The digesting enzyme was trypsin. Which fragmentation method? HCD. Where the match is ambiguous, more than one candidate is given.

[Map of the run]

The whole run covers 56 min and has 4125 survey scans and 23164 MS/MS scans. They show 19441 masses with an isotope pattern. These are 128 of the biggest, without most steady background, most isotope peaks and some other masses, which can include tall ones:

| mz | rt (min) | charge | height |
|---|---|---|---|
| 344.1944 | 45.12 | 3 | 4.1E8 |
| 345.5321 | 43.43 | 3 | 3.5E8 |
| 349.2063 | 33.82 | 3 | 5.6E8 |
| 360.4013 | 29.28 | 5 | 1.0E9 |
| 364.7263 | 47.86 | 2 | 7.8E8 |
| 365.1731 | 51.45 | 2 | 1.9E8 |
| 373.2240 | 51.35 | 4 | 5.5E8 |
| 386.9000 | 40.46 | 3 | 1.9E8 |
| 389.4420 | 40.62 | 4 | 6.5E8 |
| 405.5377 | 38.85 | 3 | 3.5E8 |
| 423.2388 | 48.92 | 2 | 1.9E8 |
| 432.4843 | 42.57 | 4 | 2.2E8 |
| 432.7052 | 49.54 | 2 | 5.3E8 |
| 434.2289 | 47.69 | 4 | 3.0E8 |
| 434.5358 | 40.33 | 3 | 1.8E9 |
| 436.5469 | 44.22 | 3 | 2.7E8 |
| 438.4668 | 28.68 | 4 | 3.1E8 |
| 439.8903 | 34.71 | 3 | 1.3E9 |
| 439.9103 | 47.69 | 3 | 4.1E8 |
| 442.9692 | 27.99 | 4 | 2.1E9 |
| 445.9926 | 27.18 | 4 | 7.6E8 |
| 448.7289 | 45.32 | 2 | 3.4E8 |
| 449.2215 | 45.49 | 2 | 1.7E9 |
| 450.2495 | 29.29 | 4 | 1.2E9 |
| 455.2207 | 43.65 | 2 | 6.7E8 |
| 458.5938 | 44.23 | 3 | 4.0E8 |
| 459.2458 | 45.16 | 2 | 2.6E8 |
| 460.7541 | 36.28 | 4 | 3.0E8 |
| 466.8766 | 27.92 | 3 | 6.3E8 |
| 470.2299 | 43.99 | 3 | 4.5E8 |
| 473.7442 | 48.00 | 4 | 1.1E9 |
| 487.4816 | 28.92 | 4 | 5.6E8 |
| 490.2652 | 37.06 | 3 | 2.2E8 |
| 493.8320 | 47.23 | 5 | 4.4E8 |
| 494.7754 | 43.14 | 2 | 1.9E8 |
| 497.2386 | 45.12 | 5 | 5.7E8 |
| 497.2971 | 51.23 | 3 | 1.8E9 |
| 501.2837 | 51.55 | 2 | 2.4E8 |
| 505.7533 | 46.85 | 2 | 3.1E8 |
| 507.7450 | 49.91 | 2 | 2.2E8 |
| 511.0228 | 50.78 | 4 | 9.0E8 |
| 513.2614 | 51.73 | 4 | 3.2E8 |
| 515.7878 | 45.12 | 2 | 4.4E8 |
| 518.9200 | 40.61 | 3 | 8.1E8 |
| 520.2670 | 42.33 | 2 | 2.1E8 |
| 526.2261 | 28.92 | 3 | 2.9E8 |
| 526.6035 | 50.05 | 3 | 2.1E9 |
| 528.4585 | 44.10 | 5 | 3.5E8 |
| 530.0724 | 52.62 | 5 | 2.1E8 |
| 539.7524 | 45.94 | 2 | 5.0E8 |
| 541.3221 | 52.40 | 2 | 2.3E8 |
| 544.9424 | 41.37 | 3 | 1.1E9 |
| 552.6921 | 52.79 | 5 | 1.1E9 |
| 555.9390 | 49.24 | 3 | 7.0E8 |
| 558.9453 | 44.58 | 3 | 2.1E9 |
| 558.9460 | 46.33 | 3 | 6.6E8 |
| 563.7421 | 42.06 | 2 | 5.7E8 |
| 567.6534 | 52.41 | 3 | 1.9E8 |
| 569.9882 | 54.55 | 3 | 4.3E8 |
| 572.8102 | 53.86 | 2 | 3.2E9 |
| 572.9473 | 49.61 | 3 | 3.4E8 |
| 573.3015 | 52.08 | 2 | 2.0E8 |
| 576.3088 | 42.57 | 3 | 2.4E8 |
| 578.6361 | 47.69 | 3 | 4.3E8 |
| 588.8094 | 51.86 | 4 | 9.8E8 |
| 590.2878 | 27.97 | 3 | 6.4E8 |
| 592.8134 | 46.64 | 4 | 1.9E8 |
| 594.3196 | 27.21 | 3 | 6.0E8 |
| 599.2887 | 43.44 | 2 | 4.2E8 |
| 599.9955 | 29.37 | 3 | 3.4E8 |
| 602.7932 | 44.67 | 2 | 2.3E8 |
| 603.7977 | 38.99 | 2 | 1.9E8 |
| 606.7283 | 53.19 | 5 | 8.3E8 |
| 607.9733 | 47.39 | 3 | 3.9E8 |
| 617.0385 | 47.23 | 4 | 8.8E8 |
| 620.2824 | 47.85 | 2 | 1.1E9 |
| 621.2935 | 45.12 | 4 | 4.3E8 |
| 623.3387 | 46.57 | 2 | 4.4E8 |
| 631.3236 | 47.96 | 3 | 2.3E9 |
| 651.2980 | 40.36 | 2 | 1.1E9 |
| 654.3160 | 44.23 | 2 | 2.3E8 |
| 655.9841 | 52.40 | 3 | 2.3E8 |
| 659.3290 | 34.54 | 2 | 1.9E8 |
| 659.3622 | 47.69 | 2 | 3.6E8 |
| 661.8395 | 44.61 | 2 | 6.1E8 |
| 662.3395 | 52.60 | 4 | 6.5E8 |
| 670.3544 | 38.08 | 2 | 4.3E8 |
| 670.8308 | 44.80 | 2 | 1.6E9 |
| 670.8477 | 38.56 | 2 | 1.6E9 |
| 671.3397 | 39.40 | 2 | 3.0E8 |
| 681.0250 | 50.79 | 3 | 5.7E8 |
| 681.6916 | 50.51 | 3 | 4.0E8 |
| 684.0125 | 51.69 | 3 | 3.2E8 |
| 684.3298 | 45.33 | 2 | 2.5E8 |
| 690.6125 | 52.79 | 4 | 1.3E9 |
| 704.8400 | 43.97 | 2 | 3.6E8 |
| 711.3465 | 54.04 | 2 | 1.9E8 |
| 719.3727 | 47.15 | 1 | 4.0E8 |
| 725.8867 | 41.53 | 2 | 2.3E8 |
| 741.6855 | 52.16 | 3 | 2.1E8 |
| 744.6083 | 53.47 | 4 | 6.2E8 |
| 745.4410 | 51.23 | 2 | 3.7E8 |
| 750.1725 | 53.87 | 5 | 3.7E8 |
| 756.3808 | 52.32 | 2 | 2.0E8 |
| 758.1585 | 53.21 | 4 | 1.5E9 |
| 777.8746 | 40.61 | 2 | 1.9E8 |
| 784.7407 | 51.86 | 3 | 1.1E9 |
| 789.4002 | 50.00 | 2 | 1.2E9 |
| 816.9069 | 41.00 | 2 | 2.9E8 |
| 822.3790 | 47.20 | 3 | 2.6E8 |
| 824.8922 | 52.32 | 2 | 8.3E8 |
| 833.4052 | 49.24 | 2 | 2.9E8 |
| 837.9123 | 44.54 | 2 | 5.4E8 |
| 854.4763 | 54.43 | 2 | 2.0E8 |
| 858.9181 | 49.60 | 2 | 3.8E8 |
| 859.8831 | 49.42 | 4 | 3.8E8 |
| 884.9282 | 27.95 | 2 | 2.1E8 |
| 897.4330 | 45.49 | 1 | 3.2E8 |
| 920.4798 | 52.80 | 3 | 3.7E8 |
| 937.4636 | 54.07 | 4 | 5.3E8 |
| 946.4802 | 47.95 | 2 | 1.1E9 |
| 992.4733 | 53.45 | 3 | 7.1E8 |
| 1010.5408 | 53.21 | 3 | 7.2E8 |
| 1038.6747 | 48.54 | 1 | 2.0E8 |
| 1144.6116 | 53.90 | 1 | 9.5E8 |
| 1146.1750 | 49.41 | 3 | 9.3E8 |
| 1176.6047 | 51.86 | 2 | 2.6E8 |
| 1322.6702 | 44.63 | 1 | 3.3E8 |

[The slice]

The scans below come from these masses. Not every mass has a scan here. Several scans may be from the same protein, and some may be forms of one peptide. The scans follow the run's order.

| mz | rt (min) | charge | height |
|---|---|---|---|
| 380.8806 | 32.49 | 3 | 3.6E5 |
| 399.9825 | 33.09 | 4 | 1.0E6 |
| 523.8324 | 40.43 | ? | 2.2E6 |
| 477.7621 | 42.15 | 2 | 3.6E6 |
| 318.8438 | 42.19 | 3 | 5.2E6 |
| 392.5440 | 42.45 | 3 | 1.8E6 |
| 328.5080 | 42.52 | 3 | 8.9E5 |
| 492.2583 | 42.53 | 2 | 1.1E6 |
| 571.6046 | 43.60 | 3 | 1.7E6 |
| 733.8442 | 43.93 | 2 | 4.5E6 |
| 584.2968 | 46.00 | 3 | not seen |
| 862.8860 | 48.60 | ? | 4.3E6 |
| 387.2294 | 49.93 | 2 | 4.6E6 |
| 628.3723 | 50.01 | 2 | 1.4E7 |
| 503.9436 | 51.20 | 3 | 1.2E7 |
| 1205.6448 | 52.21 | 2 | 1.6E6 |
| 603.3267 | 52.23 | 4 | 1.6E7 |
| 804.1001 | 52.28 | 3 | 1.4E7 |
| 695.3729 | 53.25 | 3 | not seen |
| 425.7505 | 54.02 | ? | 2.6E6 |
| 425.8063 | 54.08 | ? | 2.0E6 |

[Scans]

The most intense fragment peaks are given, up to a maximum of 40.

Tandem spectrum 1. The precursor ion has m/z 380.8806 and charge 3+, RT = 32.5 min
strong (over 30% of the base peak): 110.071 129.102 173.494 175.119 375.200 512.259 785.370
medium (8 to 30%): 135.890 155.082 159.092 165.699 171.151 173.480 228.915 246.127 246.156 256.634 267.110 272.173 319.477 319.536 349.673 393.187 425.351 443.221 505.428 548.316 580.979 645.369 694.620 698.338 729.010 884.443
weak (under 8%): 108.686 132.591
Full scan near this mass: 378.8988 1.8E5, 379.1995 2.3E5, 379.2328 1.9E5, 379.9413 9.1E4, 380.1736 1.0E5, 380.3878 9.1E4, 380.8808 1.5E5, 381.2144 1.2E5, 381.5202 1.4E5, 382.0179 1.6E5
First choice: KKVSWHEAR
ID confidence: 99%
Ion assignments:
y1	175.119
y2	246.156
y3	375.200
y4	512.259
y4²⁺	256.634
y5	698.338
y5²⁺	349.673
y6	785.370
y6²⁺	393.187
y7	884.443
b2²⁺	129.102
int(HE)	267.110
imm H	110.071
imm W	159.092

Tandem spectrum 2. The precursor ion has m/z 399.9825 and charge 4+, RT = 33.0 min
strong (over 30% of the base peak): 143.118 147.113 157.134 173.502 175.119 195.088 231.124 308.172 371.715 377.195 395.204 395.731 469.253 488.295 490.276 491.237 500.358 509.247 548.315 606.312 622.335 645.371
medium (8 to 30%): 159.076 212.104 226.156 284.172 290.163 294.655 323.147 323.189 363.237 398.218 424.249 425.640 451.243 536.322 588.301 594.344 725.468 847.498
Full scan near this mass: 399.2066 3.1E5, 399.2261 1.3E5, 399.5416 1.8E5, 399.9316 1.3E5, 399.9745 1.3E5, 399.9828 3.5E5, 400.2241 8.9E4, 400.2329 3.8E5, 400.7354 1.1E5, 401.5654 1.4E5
First choice: HGISNLKLKHANHK
ID confidence: 99%
Ion assignments:
y1	147.113
y2	284.172
y3	398.218
y4	469.253
y5	606.312
y7	847.498
y7²⁺	424.249
y8²⁺	488.295
y11²⁺	645.371
y11⁴⁺	323.189
b2	195.088
b3	308.172
b4	395.204
b5	509.247
b6	622.335
y4-H2O	451.243
y9-NH3²⁺	536.322
b3-H2O	290.163
b4-H2O	377.195
b5-H2O	491.237
prec-NH3⁴⁺	395.731
int(HAN)	323.147

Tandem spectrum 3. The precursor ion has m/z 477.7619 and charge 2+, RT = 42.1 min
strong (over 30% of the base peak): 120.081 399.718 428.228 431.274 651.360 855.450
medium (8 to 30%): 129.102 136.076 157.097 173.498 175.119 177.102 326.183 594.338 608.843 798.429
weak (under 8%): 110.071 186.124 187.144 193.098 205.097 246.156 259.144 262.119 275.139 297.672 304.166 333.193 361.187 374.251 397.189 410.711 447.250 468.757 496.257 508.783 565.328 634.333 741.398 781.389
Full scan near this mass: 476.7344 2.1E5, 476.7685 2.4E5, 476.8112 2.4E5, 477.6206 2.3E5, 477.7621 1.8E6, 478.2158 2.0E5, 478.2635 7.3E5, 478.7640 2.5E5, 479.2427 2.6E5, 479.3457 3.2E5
First choice: VGFGYGKAR
ID confidence: 99%
Ion assignments:
y1	175.119
y2	246.156
y3	374.251
y4	431.274
y5	594.338
y5²⁺	297.672
y6	651.360
y6²⁺	326.183
y7	798.429
y7²⁺	399.718
y8	855.450
y8²⁺	428.228
b2	157.097
b3	304.166
b4	361.187
y6-NH3	634.333
a2	129.102
a4	333.193
prec-H2O²⁺	468.757
int(GF-CO)	177.102
int(GK)	186.124
int(GF)	205.097
int(GFG)	262.119
imm F	120.081
imm Y	136.076

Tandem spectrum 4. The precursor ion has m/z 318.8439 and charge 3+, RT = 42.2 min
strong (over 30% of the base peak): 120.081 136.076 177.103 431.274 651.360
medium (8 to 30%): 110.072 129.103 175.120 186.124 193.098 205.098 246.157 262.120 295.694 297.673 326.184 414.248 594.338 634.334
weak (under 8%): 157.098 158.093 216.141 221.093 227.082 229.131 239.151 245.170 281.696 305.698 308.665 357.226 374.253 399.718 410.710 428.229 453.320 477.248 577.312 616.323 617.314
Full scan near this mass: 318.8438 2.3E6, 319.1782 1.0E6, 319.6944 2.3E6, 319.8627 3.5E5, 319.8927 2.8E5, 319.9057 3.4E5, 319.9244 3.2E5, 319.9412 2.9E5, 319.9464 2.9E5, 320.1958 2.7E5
The same neutral mass as scan 3, in a different charge state and at about the same time. Shared peaks include scan 3's y3, y4, y5, y5²⁺, y6, y6²⁺, y7²⁺ and y8²⁺.
First choice: VGFGYGKAR
ID confidence: 99%
Ion assignments:
y1	175.120
y2	246.157
y3	374.253
y4	431.274
y4²⁺	216.141
y5	594.338
y5²⁺	297.673
y6	651.360
y6²⁺	326.184
y7²⁺	399.718
y8²⁺	428.229
b2	157.098
y1-NH3	158.093
y2-NH3	229.131
y3-NH3	357.226
y4-NH3	414.248
y5-NH3	577.312
y6-NH3	634.334
a2	129.103
int(GF-CO)	177.103
int(GK)	186.124
int(GY-CO)	193.098
int(GF)	205.098
int(GY)	221.093
int(GFG)	262.120
imm F	120.081
imm Y	136.076

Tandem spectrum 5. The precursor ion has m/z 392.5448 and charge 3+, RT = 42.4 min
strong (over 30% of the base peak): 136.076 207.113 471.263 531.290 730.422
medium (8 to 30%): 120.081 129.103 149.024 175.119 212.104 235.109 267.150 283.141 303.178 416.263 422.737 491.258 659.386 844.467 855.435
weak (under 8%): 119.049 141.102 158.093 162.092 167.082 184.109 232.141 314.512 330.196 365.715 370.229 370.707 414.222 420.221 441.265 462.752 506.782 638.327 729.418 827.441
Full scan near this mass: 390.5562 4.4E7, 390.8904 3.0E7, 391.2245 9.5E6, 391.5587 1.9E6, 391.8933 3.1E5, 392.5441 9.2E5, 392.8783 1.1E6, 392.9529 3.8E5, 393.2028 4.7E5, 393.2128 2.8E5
First choice: YAPNAKDLAGR
ID confidence: 99%
Ion assignments:
y1	175.119
y2	232.141
y3	303.178
y4	416.263
y5	531.290
y6	659.386
y6²⁺	330.196
y7	730.422
y7²⁺	365.715
y8	844.467
y8²⁺	422.737
y9²⁺	471.263
y9³⁺	314.512
y10²⁺	506.782
b2	235.109
y1-NH3	158.093
y8-NH3	827.441
y8-NH3²⁺	414.222
y9-NH3²⁺	462.752
b8-H2O	855.435
a2	207.113
int(PN-CO)	184.109
int(PN)	212.104
int(APN)	283.141
imm Y	136.076

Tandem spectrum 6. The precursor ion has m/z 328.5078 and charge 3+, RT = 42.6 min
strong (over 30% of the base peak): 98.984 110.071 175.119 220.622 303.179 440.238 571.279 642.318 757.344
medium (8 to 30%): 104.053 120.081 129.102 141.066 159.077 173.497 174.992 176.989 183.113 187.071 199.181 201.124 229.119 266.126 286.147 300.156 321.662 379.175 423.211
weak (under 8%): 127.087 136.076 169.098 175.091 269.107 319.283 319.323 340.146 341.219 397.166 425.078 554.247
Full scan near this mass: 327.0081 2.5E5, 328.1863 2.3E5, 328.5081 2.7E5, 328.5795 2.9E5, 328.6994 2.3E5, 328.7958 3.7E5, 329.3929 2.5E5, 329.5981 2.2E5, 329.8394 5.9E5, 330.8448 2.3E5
First choice: LLDAMHQR
ID confidence: 99%
Ion assignments:
y1	175.119
y2	303.179
y3	440.238
y3²⁺	220.622
y4	571.279
y4²⁺	286.147
y5	642.318
y5²⁺	321.662
y6	757.344
y6²⁺	379.175
y3-NH3	423.211
y4-NH3	554.247
a2	199.181
int(DA-CO)	159.077
int(DA)	187.071
int(LD-CO)	201.124
int(LD)	229.119
int(HQ)	266.126
int(MH)	269.107
int(LDA)	300.156
int(AMH)	340.146
int(MHQ)	397.166
imm M	104.053
imm H	110.071

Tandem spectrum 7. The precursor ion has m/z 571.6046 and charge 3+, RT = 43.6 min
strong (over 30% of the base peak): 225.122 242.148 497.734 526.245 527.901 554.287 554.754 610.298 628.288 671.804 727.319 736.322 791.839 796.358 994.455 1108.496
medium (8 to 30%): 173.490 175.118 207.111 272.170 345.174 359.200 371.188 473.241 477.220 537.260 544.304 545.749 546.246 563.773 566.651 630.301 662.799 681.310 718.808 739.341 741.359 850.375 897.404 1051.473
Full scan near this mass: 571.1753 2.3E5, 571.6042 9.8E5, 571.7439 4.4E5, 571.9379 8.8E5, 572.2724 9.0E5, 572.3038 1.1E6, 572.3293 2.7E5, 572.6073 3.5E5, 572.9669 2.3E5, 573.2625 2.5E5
First choice: LQESFGGPTGEHNSPR
ID confidence: 99%
Ion assignments:
y1	175.118
y2	272.170
y3	359.200
y4	473.241
y5	610.298
y6	739.341
y7	796.358
y8	897.404
y9	994.455
y9²⁺	497.734
y10	1051.473
y10²⁺	526.245
y11	1108.496
y11²⁺	554.754
y12²⁺	628.288
y13²⁺	671.804
y14²⁺	736.322
b2	242.148
b3	371.188
y11-H2O²⁺	545.749
y11-NH3²⁺	546.246
y13-H2O²⁺	662.799
y14-H2O²⁺	727.319
y15-NH3²⁺	791.839
b2-NH3	225.122

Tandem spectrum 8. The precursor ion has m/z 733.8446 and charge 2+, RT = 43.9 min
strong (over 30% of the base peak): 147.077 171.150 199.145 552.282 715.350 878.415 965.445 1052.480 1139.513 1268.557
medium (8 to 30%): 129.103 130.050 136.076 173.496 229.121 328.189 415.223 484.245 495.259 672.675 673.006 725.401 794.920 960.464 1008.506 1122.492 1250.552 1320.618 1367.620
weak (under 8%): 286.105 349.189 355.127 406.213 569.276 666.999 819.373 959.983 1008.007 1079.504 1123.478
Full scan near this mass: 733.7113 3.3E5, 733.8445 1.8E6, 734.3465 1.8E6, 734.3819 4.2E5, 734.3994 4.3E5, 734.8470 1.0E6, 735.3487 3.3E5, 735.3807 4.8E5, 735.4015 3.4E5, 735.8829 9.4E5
First choice: VVESSSYYGKGYQ
ID confidence: 99%
Ion assignments:
y1	147.077
y4	495.259
y5	552.282
y6	715.350
y7	878.415
y8	965.445
y9	1052.480
y10	1139.513
y11	1268.557
y12	1367.620
b2	199.145
b3	328.189
b4	415.223
b12	1320.618
y1-NH3	130.050
y10-NH3	1122.492
y11-H2O	1250.552
b5-H2O	484.245
a2	171.150
int(VE)	229.121
int(YGK)	349.189
int(YGKG)	406.213
imm Y	136.076

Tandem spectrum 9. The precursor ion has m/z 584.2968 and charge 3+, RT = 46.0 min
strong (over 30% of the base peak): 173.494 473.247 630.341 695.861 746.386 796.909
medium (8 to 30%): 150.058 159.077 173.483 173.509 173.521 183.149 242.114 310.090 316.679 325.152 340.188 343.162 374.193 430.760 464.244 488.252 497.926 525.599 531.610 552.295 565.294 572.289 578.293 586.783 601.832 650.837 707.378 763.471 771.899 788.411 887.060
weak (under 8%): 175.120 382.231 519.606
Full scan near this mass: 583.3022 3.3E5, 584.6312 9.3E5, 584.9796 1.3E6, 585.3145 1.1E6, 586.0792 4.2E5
First choice: GTTTMGVKLDDATRER
ID confidence: 99%
Ion assignments:
y1	175.120
y5²⁺	316.679
y6²⁺	374.193
y8²⁺	488.252
y9²⁺	552.295
y10²⁺	601.832
y11²⁺	630.341
y12²⁺	695.861
y13²⁺	746.386
y13³⁺	497.926
y14²⁺	796.909
y14³⁺	531.610
y15³⁺	565.294
b2	159.077
b3-H2O	242.114
b4-H2O	343.162
b12-H2O²⁺	586.783
prec-H2O³⁺	578.293

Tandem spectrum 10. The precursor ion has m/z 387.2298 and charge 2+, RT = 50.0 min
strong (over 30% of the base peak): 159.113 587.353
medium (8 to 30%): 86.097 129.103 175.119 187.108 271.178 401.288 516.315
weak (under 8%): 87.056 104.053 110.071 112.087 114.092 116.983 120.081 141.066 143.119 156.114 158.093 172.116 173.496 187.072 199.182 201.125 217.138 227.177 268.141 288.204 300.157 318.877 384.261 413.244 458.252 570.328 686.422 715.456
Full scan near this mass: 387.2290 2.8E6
First choice: SVADILR
ID confidence: 99%
Ion assignments:
y1	175.119
y2	288.204
y3	401.288
y4	516.315
y5	587.353
y6	686.422
b2	187.108
y1-NH3	158.093
y2-NH3	271.178
y3-NH3	384.261
y5-NH3	570.328
a2	159.113
int(AD)	187.072
int(IL-CO)	199.182
int(IL)	227.177
int(ADI)	300.157
imm L/I	86.097
imm R-NH3	112.087

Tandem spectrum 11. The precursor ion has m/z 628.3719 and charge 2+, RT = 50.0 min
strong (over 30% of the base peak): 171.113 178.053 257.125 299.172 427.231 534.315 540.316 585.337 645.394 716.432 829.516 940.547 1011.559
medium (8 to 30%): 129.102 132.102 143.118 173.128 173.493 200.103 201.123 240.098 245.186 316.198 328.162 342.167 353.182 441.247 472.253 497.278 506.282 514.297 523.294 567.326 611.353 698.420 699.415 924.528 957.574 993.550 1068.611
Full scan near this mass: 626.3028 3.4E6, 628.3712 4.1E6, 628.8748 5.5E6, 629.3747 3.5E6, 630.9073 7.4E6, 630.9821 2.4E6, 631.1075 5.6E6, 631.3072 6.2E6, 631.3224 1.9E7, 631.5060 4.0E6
First choice: VAQQLAGKQSLL
ID confidence: 99%
Ion assignments:
y1	132.102
y2	245.186
y6	645.394
y7	716.432
y8	829.516
y9	957.574
b2	171.113
b3	299.172
b4	427.231
b5	540.316
b6	611.353
b9	924.528
b10	1011.559
b10²⁺	506.282
y7-H2O	698.420
y9-NH3	940.547
y10-NH3	1068.611
y10-H2O²⁺	534.315
b5-NH3	523.294
b10-H2O	993.550
b10-H2O²⁺	497.278
a2	143.118
int(SL-CO)	173.128
int(AQ)	200.103
int(SL)	201.123
int(QQ)	257.125
int(AQQ)	328.162
int(AQQL)	441.247

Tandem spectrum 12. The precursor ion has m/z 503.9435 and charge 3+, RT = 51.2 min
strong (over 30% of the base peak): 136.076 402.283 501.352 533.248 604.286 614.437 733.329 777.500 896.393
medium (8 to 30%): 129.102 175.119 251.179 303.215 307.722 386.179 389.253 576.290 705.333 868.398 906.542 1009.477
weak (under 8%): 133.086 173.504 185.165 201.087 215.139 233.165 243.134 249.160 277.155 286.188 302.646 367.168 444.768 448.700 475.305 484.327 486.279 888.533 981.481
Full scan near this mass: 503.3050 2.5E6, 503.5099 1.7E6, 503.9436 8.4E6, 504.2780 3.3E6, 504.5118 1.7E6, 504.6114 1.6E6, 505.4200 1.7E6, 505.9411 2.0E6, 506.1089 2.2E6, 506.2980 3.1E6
First choice: RDGGFAEYIVVKR
ID confidence: 99%
Ion assignments:
y1	175.119
y2	303.215
y3	402.283
y4	501.352
y4²⁺	251.179
y5	614.437
y5²⁺	307.722
y6	777.500
y6²⁺	389.253
y7	906.542
b4	386.179
b5	533.248
b6	604.286
b6²⁺	302.646
b7	733.329
b7²⁺	367.168
b8	896.393
b8²⁺	448.700
b9	1009.477
y2-NH3	286.188
y4-NH3	484.327
y7-H2O	888.533
y7-H2O²⁺	444.768
a6	576.290
a7	705.333
a8	868.398
a9	981.481
int(AE)	201.087
int(YI-CO)	249.160
int(YI)	277.155
imm Y	136.076

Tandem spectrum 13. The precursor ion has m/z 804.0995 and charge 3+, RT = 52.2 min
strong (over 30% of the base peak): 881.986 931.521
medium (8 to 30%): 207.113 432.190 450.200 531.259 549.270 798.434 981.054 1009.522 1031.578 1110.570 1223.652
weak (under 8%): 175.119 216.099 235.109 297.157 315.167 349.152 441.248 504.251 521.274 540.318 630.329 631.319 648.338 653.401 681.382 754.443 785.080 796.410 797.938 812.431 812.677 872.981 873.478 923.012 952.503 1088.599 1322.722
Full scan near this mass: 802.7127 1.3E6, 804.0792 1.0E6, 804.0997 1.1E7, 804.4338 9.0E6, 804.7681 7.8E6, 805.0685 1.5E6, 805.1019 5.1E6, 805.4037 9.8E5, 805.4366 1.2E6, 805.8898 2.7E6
First choice: AYNTVVPASGKVLTGGVDANALHR
ID confidence: 99%
Ion assignments:
y1	175.119
y6	681.382
y7	796.410
y9	952.503
y10	1009.522
y11	1110.570
y12	1223.652
y13	1322.722
y16²⁺	797.938
y18²⁺	881.986
y19²⁺	931.521
y20²⁺	981.054
y21²⁺	1031.578
y22²⁺	1088.599
b2	235.109
b3	349.152
b4	450.200
b5	549.270
b6	648.338
y18-H2O²⁺	872.981
y18-NH3²⁺	873.478
y19-NH3²⁺	923.012
b4-H2O	432.190
b5-H2O	531.259
b6-H2O	630.329
a2	207.113
a5	521.274
prec-NH3³⁺	798.434
int(NT)	216.099
int(NTV-H2O)	297.157
int(NTV)	315.167
int(PASGK)	441.248
int(PASGKV)	540.318

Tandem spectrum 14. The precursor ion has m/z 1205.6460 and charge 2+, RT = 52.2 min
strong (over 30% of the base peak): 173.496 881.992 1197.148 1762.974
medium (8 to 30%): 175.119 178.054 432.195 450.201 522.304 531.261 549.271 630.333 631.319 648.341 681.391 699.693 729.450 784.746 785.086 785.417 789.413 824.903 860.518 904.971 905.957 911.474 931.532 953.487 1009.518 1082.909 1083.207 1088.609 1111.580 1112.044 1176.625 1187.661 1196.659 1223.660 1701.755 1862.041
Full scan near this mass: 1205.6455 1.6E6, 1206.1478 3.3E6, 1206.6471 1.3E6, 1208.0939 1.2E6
The same neutral mass as scan 13, at another charge and at about the same time. Recurring here: scan 13's b6, y1, y6, y10, y12, y18²⁺, y19²⁺ and y22²⁺.
First choice: AYNTVVPASGKVLTGGVDANALHR
ID confidence: 90%
Ion assignments:
y1	175.119
y6	681.391
y10	1009.518
y12	1223.660
y18	1762.974
y18²⁺	881.992
y19	1862.041
y19²⁺	931.532
y22²⁺	1088.609
b4	450.201
b5	549.271
b6	648.341
b12	1187.661
b4-H2O	432.195
b5-H2O	531.261
b6-H2O	630.333
b6-NH3	631.319
prec-H2O²⁺	1196.659
prec-NH3²⁺	1197.148

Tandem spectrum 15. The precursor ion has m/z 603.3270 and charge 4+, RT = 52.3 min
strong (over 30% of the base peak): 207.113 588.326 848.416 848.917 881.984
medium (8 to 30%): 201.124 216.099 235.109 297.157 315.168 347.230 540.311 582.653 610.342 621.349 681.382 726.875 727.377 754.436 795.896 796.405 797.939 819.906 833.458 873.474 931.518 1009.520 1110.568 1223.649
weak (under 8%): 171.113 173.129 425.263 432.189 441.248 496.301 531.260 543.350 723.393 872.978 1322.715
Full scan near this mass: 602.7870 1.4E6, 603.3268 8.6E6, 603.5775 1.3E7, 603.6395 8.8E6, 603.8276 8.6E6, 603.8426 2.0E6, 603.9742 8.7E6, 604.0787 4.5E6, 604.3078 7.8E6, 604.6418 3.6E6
The same neutral mass as scan 14, in a different charge state and at about the same time. The peaks in common include scan 14's y6, y10, y12, y18²⁺ and y19²⁺.
First choice: AYNTVVPASGKVLTGGVDANALHR
ID confidence: 99%
Ion assignments:
y3	425.263
y4	496.301
y5	610.342
y6	681.382
y7	796.405
y10	1009.520
y11	1110.568
y12	1223.649
y13	1322.715
y16²⁺	797.939
y17²⁺	833.458
y18²⁺	881.984
y18³⁺	588.326
y19²⁺	931.518
y19³⁺	621.349
b2	235.109
y18-H2O²⁺	872.978
y18-NH3²⁺	873.474
b4-H2O	432.189
b5-H2O	531.260
b7-H2O	727.377
a2	207.113
int(TV-CO)	173.129
int(TV)	201.124
int(NT)	216.099
int(NTV-H2O)	297.157
int(NTV)	315.168
int(PASGK)	441.248

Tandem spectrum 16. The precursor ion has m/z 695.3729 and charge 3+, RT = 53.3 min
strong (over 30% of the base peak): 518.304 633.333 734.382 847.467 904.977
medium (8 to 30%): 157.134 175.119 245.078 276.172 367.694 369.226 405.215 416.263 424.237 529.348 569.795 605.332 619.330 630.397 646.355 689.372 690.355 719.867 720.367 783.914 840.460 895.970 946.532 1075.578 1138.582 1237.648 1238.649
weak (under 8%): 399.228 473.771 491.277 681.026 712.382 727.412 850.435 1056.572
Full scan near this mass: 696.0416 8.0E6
First choice: FKEIKEAYEVLTDSQKR
ID confidence: 99%
Ion assignments:
y1	175.119
y5	633.333
y6	734.382
y6²⁺	367.694
y7	847.467
y7²⁺	424.237
y8	946.532
y8²⁺	473.771
y9	1075.578
y10	1238.649
y12²⁺	719.867
y14²⁺	840.460
y15²⁺	904.977
y16³⁺	646.355
b2	276.172
b3	405.215
b4	518.304
b9	1138.582
b9²⁺	569.795
b10	1237.648
b10²⁺	619.330
b13²⁺	783.914
y15-H2O²⁺	895.970
prec-H2O³⁺	689.372
y12²⁺ M+1	720.367

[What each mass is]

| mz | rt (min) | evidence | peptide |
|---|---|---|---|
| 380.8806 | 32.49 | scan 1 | KKVSWHEAR |
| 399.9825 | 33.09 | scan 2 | HGISNLKLKHANHK |
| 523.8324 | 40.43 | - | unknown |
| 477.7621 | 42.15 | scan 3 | VGFGYGKAR |
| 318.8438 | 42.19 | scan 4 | VGFGYGKAR |
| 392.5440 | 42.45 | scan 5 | YAPNAKDLAGR |
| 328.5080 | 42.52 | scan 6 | LLDAMHQR |
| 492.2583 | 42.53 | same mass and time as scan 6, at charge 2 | LLDAMHQR |
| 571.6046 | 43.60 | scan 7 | LQESFGGPTGEHNSPR |
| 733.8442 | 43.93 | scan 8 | VVESSSYYGKGYQ |
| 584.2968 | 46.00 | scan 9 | GTTTMGVKLDDATRER |
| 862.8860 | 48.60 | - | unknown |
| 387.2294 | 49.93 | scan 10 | SVADILR |
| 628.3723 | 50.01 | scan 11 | VAQQLAGKQSLL |
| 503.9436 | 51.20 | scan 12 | RDGGFAEYIVVKR |
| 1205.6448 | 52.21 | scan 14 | AYNTVVPASGKVLTGGVDANALHR |
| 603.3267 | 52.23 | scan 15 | AYNTVVPASGKVLTGGVDANALHR |
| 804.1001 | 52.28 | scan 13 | AYNTVVPASGKVLTGGVDANALHR |
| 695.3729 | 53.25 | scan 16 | FKEIKEAYEVLTDSQKR |
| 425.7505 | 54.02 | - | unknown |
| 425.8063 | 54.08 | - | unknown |